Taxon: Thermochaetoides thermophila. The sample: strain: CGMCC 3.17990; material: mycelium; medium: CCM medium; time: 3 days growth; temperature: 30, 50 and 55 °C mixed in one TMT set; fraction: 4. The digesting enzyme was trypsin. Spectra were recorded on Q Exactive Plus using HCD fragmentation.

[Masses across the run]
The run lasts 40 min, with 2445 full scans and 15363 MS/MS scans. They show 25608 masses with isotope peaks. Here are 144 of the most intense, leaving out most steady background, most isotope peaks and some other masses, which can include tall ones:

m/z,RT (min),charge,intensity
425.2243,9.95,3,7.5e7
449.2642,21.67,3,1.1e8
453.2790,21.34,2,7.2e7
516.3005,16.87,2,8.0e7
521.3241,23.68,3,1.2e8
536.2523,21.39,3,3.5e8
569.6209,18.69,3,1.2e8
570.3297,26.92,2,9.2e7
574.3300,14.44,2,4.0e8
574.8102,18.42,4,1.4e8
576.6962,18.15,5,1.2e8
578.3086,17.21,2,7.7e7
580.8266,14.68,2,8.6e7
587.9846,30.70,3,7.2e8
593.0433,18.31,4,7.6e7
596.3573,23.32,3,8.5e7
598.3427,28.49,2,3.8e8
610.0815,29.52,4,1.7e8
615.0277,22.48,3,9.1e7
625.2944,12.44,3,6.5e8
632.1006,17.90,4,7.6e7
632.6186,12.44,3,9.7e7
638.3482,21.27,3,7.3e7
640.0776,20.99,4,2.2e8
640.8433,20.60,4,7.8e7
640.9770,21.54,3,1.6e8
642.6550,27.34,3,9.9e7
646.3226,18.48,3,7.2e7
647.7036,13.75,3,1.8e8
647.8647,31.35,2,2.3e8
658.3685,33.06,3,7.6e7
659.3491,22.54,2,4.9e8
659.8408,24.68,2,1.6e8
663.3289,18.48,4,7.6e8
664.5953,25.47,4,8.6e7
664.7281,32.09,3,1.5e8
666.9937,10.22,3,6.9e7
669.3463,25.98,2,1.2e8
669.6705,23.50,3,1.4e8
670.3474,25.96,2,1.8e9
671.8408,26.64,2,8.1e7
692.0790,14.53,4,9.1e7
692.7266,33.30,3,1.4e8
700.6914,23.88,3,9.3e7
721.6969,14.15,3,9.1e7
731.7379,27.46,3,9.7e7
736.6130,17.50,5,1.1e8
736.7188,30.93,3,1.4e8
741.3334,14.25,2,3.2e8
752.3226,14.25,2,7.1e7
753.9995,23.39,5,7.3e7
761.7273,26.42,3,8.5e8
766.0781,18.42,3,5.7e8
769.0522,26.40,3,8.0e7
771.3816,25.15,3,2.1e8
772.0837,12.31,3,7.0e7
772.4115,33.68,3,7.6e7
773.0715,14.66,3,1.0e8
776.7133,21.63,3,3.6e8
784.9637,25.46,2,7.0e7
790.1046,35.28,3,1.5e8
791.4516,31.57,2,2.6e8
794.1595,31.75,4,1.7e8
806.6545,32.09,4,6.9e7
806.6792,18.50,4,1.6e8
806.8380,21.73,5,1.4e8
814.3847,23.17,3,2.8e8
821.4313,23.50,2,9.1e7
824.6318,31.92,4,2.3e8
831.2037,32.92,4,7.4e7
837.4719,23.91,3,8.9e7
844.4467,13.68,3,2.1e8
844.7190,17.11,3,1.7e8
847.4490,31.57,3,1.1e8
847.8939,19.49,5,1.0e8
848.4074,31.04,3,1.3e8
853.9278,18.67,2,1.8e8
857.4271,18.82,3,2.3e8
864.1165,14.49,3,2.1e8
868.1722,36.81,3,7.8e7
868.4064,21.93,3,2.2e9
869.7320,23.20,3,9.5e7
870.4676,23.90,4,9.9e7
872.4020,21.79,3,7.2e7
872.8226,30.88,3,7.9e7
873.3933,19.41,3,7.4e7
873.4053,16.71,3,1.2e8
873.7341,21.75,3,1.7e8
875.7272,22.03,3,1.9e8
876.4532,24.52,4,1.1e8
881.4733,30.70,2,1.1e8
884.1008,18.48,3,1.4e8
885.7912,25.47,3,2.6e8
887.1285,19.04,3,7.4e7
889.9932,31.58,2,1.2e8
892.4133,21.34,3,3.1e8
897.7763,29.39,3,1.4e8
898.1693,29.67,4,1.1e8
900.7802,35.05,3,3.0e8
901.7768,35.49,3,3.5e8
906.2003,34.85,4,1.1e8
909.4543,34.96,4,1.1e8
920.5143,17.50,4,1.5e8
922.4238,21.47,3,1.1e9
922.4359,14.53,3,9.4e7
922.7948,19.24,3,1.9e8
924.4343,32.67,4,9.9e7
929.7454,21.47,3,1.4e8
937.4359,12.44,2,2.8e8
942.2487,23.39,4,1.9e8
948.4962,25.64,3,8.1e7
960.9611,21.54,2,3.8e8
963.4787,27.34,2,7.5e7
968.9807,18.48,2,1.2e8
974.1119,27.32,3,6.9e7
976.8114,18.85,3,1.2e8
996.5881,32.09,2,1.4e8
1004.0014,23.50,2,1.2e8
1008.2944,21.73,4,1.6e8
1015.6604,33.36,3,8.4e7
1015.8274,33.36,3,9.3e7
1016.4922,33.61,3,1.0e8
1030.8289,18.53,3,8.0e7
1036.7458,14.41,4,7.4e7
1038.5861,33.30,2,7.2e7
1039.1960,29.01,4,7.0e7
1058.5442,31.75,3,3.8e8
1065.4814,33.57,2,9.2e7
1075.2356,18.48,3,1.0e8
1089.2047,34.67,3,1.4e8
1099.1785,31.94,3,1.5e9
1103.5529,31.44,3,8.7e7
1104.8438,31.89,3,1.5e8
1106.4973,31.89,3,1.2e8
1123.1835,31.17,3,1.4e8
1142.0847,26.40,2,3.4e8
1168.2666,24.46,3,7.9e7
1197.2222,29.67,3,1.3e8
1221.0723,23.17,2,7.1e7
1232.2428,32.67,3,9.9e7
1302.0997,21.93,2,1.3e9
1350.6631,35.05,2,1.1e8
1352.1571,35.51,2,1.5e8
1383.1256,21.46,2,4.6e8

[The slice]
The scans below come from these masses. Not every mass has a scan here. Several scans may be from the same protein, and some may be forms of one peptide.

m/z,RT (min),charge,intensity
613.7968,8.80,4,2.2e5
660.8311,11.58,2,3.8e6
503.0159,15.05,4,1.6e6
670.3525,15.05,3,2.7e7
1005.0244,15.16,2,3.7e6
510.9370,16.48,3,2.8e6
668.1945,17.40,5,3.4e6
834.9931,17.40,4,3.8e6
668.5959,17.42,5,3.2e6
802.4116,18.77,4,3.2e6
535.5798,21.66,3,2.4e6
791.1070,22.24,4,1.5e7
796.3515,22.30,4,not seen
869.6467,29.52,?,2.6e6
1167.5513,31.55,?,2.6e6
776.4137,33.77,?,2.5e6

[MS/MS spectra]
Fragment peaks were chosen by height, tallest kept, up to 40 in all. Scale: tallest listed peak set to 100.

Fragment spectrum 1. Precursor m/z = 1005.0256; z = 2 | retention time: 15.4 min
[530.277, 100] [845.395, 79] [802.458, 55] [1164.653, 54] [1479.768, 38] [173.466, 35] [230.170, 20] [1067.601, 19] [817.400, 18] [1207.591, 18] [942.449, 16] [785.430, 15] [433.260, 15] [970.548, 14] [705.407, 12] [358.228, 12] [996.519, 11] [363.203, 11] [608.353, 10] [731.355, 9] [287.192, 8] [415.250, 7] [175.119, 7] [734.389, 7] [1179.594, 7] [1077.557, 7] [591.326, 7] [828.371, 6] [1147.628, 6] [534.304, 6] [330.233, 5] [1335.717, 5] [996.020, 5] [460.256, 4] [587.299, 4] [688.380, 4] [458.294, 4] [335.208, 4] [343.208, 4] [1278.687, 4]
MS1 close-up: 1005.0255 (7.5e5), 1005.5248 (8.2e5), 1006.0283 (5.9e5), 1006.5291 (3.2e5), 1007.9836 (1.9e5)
Proposed sequence: (tmt)-GAGN(deam)GSGNPPPAPPPPAPAR (0.99)
Source protein: AAA+ ATPase domain-containing protein (CTHT_0001590, G0RZ38, Chaetomium thermophilum)
Fragment matches: 175.12 y1 | 230.17 tag ion | 287.19 b1 | 330.23 a2 | 343.21 y3 | 358.23 b2 | 363.20 int. PPPA | 415.25 b3 | 460.26 int. PPPAP | 530.28 b4 | 534.30 y11²⁺ | 587.30 b5 | 591.33 y6-NH3 | 608.35 y6 | 688.38 y7-NH3 | 705.41 y7 | 731.36 b7 | 785.43 y8-NH3 | 802.46 y8 | 817.40 a8 | 828.37 b8-NH3 | 845.40 b8 | 942.45 b9 | 970.55 y10 | 996.02 precursor-H2O²⁺ | 996.52 precursor-NH3²⁺ | 1067.60 y11 | 1147.63 y12-NH3 | 1164.65 y12 | 1179.59 a12 | 1207.59 b12 | 1278.69 y13 | 1335.72 y14 | 1479.77 y16

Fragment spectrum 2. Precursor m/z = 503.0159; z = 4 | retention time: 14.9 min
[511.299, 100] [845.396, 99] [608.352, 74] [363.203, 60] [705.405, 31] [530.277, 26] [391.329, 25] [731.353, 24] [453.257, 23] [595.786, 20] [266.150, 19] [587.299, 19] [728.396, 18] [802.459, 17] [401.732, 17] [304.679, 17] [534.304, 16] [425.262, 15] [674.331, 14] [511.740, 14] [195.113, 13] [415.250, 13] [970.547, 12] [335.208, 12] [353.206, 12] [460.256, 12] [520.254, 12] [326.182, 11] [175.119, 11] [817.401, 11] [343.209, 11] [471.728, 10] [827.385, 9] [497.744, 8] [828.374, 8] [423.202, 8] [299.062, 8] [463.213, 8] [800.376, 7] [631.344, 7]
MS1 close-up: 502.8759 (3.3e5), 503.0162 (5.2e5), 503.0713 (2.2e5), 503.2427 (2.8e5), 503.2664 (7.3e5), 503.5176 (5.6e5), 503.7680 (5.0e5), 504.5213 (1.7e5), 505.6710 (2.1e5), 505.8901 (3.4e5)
The same neutral mass as scan 1, in a different charge state and at about the same time. Shared peaks include that scan's b8, y1, y3, y6, y7, y8, y10 and y11²⁺.
Proposed sequence: (tmt)-GAGN(deam)GSGNPPPAPPPPAPAR (0.98)
Source protein: AAA+ ATPase domain-containing protein (CTHT_0001590, G0RZ38, Chaetomium thermophilum)
Fragment matches: 175.12 y1 | 195.11 int. PP | 266.15 int. PPA | 304.68 y6²⁺ | 326.18 y3-NH3 | 343.21 y3 | 353.21 y7²⁺ | 363.20 int. PPPA | 401.73 y8²⁺ | 415.25 b3 | 460.26 int. PPPAP | 511.30 y5 | 530.28 b4 | 534.30 y11²⁺ | 587.30 b5 | 608.35 y6 | 631.34 y13-NH3²⁺ | 674.33 b6 | 705.41 y7 | 731.35 b7 | 802.46 y8 | 817.40 y18-H2O²⁺ | 827.39 b8-H2O | 828.37 b8-NH3 | 845.40 b8 | 970.55 y10

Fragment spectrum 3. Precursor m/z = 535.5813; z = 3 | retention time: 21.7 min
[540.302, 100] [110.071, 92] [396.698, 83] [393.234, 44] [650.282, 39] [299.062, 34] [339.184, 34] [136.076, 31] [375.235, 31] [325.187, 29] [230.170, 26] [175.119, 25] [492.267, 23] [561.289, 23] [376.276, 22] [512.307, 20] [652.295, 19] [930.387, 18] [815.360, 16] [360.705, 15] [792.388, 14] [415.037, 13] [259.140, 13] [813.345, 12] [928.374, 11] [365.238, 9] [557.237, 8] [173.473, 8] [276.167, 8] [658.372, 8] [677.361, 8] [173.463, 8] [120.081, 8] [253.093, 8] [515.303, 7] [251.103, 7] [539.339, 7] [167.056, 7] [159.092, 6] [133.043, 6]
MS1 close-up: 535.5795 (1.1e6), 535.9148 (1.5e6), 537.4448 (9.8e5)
Proposed sequence: (tmt)-YFHDYC(cam)N(deam)VTR (0.99)
Source protein: alpha-amylase (CTHT_0020660, G0S3D9, Chaetomium thermophilum)
Fragment matches: 110.07 Imm-H | 120.08 Imm-F | 133.04 Imm-C(cam) | 136.08 Imm-Y | 175.12 y1 | 230.17 tag ion | 253.09 int. HD | 259.14 y2-NH3 | 276.17 y2 | 339.18 b3²⁺ | 365.24 a1 | 375.24 y3 | 393.23 b1 | 396.70 b4²⁺ | 512.31 a2 | 540.30 b2 | 677.36 b3 | 792.39 b4

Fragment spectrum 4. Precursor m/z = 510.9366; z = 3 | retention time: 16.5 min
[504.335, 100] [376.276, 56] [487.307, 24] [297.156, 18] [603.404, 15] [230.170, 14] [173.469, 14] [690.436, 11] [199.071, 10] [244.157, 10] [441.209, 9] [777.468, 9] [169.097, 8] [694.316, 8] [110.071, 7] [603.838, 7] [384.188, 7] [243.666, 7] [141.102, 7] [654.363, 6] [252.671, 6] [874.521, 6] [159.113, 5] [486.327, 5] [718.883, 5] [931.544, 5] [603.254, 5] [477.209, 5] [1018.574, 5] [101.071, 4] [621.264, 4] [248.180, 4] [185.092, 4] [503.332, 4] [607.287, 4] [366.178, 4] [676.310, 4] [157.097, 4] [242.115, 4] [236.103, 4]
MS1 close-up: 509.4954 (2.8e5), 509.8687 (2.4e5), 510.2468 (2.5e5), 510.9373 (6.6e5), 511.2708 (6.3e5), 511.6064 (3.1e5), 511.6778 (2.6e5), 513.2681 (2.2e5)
Proposed sequence: (ac)-SSPAQSGPSSVQK(tmt) (0.99)
Source protein: Uncharacterized protein (CTHT_0034390, G0S669, Chaetomium thermophilum)
Fragment matches: 101.07 Imm-Q | 141.10 int. PA-CO | 157.10 int. SP-CO | 169.10 int. PA | 185.09 int. SP | 199.07 b2-H2O | 230.17 tag ion | 242.12 int. SGP | 244.16 y2-NH3²⁺ | 252.67 y2²⁺ | 297.16 int. PAQ | 376.28 y1 | 384.19 int. SPAQ | 441.21 int. PAQSG | 486.33 y2-H2O | 487.31 y2-NH3 | 504.34 y2 | 603.40 y3 | 690.44 y4 | 777.47 y5 | 874.52 y6 | 931.54 y7 | 1018.57 y8

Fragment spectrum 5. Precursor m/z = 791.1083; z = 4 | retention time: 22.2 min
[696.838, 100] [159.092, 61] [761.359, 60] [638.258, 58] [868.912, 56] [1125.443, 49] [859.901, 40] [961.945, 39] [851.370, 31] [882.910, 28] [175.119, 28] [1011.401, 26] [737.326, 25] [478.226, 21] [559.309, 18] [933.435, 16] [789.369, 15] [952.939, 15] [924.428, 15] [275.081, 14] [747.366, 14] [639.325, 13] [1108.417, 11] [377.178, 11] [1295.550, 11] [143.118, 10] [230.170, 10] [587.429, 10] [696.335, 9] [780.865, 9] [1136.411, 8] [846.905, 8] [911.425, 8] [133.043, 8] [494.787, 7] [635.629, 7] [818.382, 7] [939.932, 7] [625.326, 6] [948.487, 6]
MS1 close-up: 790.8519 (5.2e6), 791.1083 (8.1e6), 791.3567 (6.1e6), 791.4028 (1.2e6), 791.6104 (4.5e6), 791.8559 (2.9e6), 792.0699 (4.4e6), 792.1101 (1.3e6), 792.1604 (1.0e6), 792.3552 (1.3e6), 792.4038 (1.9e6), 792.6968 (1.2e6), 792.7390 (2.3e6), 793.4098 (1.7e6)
Proposed sequence: (tmt)-K(tmt)GPSC(cam)EC(cam)DEGWTGINC(cam)NVC(cam)TSDR selected as M+1 (0.99)
Source protein: Uncharacterized protein (CTHT_0055120, G0SBX3, Chaetomium thermophilum)
Fragment matches: 133.04 Imm-C(cam) | 159.09 Imm-W | 175.12 y1 | 230.17 tag ion | 275.08 int. NC(cam) | 377.18 y3 | 478.23 y4 | 494.79 b5²⁺ | 559.31 b6²⁺ | 587.43 b1 | 638.26 y5 | 639.33 b7²⁺ | 696.84 b8²⁺ | 737.33 y6 | 761.36 b9²⁺ | 780.87 b10-H2O²⁺ | 851.37 y7 | 882.91 b11²⁺ | 924.43 b12-H2O²⁺ | 933.44 b12²⁺ | 952.94 b13-H2O²⁺ | 961.95 b13²⁺ | 1011.40 y8 | 1108.42 y9-NH3 | 1125.44 y9 | 1295.55 y11

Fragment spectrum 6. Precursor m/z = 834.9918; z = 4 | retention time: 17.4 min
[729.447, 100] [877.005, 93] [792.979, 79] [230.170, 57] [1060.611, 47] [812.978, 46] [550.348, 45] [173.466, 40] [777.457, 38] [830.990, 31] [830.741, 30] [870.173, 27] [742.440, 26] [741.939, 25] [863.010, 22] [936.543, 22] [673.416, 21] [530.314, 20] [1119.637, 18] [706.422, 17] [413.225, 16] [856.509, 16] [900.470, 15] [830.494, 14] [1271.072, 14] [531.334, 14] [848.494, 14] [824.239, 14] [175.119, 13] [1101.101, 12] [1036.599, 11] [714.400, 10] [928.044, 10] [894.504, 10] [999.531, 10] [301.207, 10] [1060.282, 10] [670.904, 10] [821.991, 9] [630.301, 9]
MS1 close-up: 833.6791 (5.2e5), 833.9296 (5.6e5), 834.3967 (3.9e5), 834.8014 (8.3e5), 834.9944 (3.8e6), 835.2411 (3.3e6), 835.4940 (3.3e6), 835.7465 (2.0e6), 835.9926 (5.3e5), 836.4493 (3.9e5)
Proposed sequence: (tmt)-STIGGPK(tmt)PSGAAAAQPAAGTTK(tmt)PGAAGK(tmt) (0.90)
Source protein: General transcription and DNA repair factor IIH subunit TFB4 (CTHT_0004460, G0RXV8, Chaetomium thermophilum)
Fragment matches: 230.17 tag ion | 531.33 b3 | 550.35 b7²⁺ | 670.90 b10²⁺ | 673.42 y10²⁺ | 706.42 b11²⁺ | 729.45 y6 | 741.94 b12²⁺ | 742.44 b12²⁺ isotope | 777.46 b13²⁺ | 792.98 y13²⁺ | 812.98 b14²⁺ | 830.49 precursor-H2O⁴⁺ | 830.74 precursor-NH3⁴⁺ | 830.99 precursor-NH3⁴⁺ isotope | 848.49 y14-NH3²⁺ | 870.17 b22³⁺ | 877.01 b15²⁺ | 928.04 y16²⁺ | 1119.64 y21²⁺

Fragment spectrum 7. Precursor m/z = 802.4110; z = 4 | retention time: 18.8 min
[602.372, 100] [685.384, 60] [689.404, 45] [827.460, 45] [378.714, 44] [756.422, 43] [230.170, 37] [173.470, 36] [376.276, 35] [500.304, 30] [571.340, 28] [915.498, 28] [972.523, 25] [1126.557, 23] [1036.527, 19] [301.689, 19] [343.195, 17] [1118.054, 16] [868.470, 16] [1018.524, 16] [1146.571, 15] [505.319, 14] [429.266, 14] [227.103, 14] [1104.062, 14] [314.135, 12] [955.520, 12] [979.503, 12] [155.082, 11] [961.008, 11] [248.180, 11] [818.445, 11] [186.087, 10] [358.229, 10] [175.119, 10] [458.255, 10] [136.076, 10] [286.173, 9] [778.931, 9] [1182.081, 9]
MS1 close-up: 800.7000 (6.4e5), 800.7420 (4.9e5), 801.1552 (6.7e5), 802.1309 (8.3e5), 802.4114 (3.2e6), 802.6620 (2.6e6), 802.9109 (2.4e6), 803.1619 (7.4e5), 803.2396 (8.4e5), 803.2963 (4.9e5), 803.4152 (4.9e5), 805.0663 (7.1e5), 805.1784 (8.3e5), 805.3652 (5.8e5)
Proposed sequence: (tmt)-QAAANAAQSEDNAK(tmt)ENYGPESPEK(tmt) (0.99)
Source protein: Probable aspartate--tRNA ligase, cytoplasmic (CTHT_0014660, G0S1S7, Chaetomium thermophilum)
Fragment matches: 136.08 Imm-Y | 155.08 int. GP | 186.09 int. AN | 227.10 int. PE | 230.17 tag ion | 301.69 y3²⁺ | 314.14 int. PES | 358.23 b1 | 376.28 y1 | 429.27 b2 | 458.26 y6²⁺ | 500.30 b3 | 505.32 y2 | 571.34 b4 | 602.37 y3 | 685.38 b5 | 689.40 y4 | 756.42 b6 | 818.45 y5 | 827.46 b7 | 868.47 y11²⁺ | 915.50 y6 | 955.52 b8 | 961.01 y13²⁺ | 972.52 y7 | 979.50 b15²⁺ | 1018.52 y14²⁺ | 1036.53 b16²⁺ | 1118.05 b17²⁺ | 1126.56 y16²⁺ | 1146.57 b18²⁺ | 1182.08 y17-NH3²⁺

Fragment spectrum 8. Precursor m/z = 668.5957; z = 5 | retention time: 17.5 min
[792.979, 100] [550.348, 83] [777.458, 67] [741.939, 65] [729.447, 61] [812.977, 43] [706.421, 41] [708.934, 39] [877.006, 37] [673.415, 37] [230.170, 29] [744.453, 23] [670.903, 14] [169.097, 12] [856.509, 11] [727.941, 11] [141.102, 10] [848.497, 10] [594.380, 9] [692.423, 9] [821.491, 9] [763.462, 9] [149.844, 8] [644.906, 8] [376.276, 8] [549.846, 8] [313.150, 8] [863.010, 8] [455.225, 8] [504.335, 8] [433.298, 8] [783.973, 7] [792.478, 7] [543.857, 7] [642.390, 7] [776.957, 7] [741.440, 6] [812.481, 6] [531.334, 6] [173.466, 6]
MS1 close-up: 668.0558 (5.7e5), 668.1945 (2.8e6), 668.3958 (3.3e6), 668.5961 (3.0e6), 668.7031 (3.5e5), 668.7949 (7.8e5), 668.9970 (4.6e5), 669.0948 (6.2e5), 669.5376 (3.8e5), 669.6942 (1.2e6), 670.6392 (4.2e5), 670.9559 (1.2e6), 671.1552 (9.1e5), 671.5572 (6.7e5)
Proposed sequence: (tmt)-STIGGPK(tmt)PSGAAAAQPAAGTTK(tmt)PGAAGK(tmt) selected as M+2 (0.99)
Source protein: General transcription and DNA repair factor IIH subunit TFB4 (CTHT_0004460, G0RXV8, Chaetomium thermophilum)
Fragment matches: 141.10 int. PA-CO | 169.10 int. PA | 230.17 tag ion | 313.15 int. PSGA | 376.28 y1 | 433.30 y2 | 455.23 int. PSGAAA | 504.34 y3 | 531.33 b3 | 543.86 y7²⁺ | 550.35 b7²⁺ | 594.38 y8²⁺ | 642.39 b9²⁺ | 644.91 y9²⁺ | 670.90 b10²⁺ | 673.42 y10²⁺ | 706.42 b11²⁺ | 708.93 y11²⁺ | 729.45 y6 | 741.94 b12²⁺ | 744.45 y12²⁺ | 777.46 b13²⁺ | 783.97 y13-H2O²⁺ | 792.98 y13²⁺ | 812.98 b14²⁺ | 848.50 y14-NH3²⁺ | 877.01 b15²⁺

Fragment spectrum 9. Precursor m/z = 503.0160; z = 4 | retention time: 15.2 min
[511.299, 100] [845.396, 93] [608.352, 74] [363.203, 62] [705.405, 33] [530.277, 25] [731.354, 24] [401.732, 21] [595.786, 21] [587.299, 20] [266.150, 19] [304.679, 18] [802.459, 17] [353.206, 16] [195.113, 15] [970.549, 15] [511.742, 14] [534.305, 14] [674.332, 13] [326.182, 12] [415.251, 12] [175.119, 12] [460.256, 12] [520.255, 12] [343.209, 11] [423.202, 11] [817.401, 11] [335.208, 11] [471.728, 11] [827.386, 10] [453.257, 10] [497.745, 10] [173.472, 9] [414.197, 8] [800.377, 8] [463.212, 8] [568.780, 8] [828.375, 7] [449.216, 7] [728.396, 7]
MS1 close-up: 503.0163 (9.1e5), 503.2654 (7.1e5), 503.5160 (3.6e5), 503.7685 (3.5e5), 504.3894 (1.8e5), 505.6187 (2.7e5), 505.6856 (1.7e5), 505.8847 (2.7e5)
The same precursor as scan 2 and at about the same time. The peaks in common include scan 2's y6, y6²⁺, y7, y7²⁺, y8, y8²⁺, y10 and y11²⁺.
Proposed sequence: (tmt)-GAGN(deam)GSGNPPPAPPPPAPAR (0.98)
Source protein: AAA+ ATPase domain-containing protein (CTHT_0001590, G0RZ38, Chaetomium thermophilum)
Fragment matches: 175.12 y1 | 195.11 int. PP | 266.15 int. PPA | 304.68 y6²⁺ | 326.18 y3-NH3 | 343.21 y3 | 353.21 y7²⁺ | 363.20 int. PPPA | 401.73 y8²⁺ | 415.25 b3 | 460.26 int. PPPAP | 511.30 y5 | 530.28 b4 | 534.31 y11²⁺ | 587.30 b5 | 608.35 y6 | 674.33 b6 | 705.41 y7 | 731.35 b7 | 802.46 y8 | 817.40 y18-H2O²⁺ | 827.39 b8-H2O | 828.38 b8-NH3 | 845.40 b8 | 970.55 y10

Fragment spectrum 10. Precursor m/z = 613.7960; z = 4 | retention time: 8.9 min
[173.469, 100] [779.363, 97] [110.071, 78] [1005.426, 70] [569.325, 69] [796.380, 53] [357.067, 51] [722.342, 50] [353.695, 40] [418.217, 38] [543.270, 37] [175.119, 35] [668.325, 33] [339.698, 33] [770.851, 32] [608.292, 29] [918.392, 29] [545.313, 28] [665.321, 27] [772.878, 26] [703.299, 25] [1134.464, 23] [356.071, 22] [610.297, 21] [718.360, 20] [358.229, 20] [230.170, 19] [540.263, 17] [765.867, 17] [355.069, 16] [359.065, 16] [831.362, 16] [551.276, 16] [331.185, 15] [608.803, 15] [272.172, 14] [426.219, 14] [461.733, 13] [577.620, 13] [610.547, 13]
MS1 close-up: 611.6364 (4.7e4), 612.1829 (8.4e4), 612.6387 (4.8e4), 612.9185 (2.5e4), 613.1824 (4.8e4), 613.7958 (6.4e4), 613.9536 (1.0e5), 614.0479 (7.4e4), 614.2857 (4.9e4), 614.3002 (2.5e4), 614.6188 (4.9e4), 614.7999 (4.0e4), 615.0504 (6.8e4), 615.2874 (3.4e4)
Proposed sequence: (tmt)-SLDGDRNNNNNNVQQNHNR (0.99)
Source protein: J domain-containing protein (CTHT_0070140, G0SHI5, Chaetomium thermophilum)
Fragment matches: 110.07 Imm-H | 175.12 y1 | 230.17 tag ion | 426.22 y3 | 540.26 y4 | 545.31 b3 | 551.28 b8²⁺ | 665.32 b10²⁺ | 668.33 y5 | 722.34 b11²⁺ | 770.85 b12-NH3²⁺ | 779.36 b12²⁺ | 796.38 y6

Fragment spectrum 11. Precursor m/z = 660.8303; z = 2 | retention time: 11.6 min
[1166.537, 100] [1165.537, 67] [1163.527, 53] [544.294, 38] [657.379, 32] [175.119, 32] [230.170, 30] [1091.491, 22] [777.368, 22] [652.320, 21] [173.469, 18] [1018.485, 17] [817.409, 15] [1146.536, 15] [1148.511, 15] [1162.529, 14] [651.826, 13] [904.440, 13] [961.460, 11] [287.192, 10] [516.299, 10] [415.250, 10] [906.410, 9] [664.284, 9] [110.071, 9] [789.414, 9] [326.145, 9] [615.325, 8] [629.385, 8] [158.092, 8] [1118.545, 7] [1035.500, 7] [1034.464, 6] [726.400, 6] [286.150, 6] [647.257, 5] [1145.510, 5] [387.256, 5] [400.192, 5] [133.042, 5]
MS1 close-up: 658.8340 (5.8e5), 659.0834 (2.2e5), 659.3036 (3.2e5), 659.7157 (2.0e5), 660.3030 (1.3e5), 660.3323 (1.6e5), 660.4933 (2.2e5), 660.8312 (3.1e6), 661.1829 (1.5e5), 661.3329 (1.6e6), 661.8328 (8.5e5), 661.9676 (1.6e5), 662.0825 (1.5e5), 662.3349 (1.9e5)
Proposed sequence: (tmt)-GQEIC(cam)SGGQR (0.99)
Source protein: Probable aspartate--tRNA ligase, cytoplasmic (CTHT_0014660, G0S1S7, Chaetomium thermophilum)
Fragment matches: 133.04 Imm-C(cam) | 158.09 y1-NH3 | 175.12 y1 | 230.17 tag ion | 286.15 y2-NH3 | 287.19 b1 | 387.26 a2 | 400.19 y4-NH3 | 415.25 b2 | 516.30 a3 | 544.29 b3 | 629.39 a4 | 647.26 y6-NH3 | 651.83 precursor-H2O²⁺ | 652.32 precursor-NH3²⁺ | 657.38 b4 | 664.28 y6 | 777.37 y7 | 789.41 a5 | 817.41 b5 | 904.44 b6 | 906.41 y8 | 961.46 b7 | 1018.49 b8 | 1034.46 y9 | 1118.55 a9 | 1146.54 b9

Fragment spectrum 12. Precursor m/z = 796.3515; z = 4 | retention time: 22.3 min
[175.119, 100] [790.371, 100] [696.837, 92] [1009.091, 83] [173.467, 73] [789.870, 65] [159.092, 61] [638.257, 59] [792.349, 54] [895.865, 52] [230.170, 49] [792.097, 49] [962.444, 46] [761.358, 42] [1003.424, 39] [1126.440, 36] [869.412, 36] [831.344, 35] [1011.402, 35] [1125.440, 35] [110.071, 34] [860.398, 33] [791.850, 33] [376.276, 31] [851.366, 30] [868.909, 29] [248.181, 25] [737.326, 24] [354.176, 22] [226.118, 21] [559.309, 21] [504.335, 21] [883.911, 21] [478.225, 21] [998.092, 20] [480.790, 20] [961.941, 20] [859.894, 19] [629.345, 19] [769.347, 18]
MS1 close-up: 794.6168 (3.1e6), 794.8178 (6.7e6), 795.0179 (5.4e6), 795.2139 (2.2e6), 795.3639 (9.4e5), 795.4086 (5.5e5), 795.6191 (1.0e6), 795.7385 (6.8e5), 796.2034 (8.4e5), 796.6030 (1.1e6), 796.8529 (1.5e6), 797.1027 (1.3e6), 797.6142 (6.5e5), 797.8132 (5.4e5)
Proposed sequence: none found

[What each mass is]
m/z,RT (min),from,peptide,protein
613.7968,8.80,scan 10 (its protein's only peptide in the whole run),(tmt)-SLDGDRNNNNNNVQQNHNR,J domain-containing protein (G0SHI5) (rests on one peptide)
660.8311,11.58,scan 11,(tmt)-GQEIC(cam)SGGQR,"Probable aspartate--tRNA ligase, cytoplasmic (G0S1S7)"
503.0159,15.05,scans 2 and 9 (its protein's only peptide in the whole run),(tmt)-GAGN(deam)GSGNPPPAPPPPAPAR,AAA+ ATPase domain-containing protein (G0RZ38) (rests on one peptide)
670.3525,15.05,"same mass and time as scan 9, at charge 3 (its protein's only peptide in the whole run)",(tmt)-GAGN(deam)GSGNPPPAPPPPAPAR,AAA+ ATPase domain-containing protein (G0RZ38) (rests on one peptide)
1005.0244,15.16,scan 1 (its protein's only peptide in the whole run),(tmt)-GAGN(deam)GSGNPPPAPPPPAPAR,AAA+ ATPase domain-containing protein (G0RZ38) (rests on one peptide)
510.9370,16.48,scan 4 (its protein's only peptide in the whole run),(ac)-SSPAQSGPSSVQK(tmt),Uncharacterized protein (G0S669) (rests on one peptide)
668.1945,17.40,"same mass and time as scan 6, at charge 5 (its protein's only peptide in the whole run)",(tmt)-STIGGPK(tmt)PSGAAAAQPAAGTTK(tmt)PGAAGK(tmt),General transcription and DNA repair factor IIH subunit TFB4 (G0RXV8) (rests on one peptide)
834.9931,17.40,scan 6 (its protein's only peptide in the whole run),(tmt)-STIGGPK(tmt)PSGAAAAQPAAGTTK(tmt)PGAAGK(tmt),General transcription and DNA repair factor IIH subunit TFB4 (G0RXV8) (rests on one peptide)
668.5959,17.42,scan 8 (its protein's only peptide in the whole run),(tmt)-STIGGPK(tmt)PSGAAAAQPAAGTTK(tmt)PGAAGK(tmt) selected as M+2,General transcription and DNA repair factor IIH subunit TFB4 (G0RXV8) (rests on one peptide)
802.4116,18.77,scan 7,(tmt)-QAAANAAQSEDNAK(tmt)ENYGPESPEK(tmt),"Probable aspartate--tRNA ligase, cytoplasmic (G0S1S7)"
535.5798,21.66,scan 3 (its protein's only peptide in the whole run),(tmt)-YFHDYC(cam)N(deam)VTR,alpha-amylase (G0S3D9) (rests on one peptide)
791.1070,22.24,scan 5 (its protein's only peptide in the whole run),(tmt)-K(tmt)GPSC(cam)EC(cam)DEGWTGINC(cam)NVC(cam)TSDR selected as M+1,Uncharacterized protein (G0SBX3) (rests on one peptide)
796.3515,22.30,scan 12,no label,-
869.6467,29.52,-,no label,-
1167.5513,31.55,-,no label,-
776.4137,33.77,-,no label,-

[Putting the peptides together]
- Scans 7 and 11: 2 peptides of Probable aspartate--tRNA ligase, cytoplasmic (CTHT_0014660, G0S1S7, Chaetomium thermophilum). These scans cover residues 78-101 and 516-525 of its 598 residues.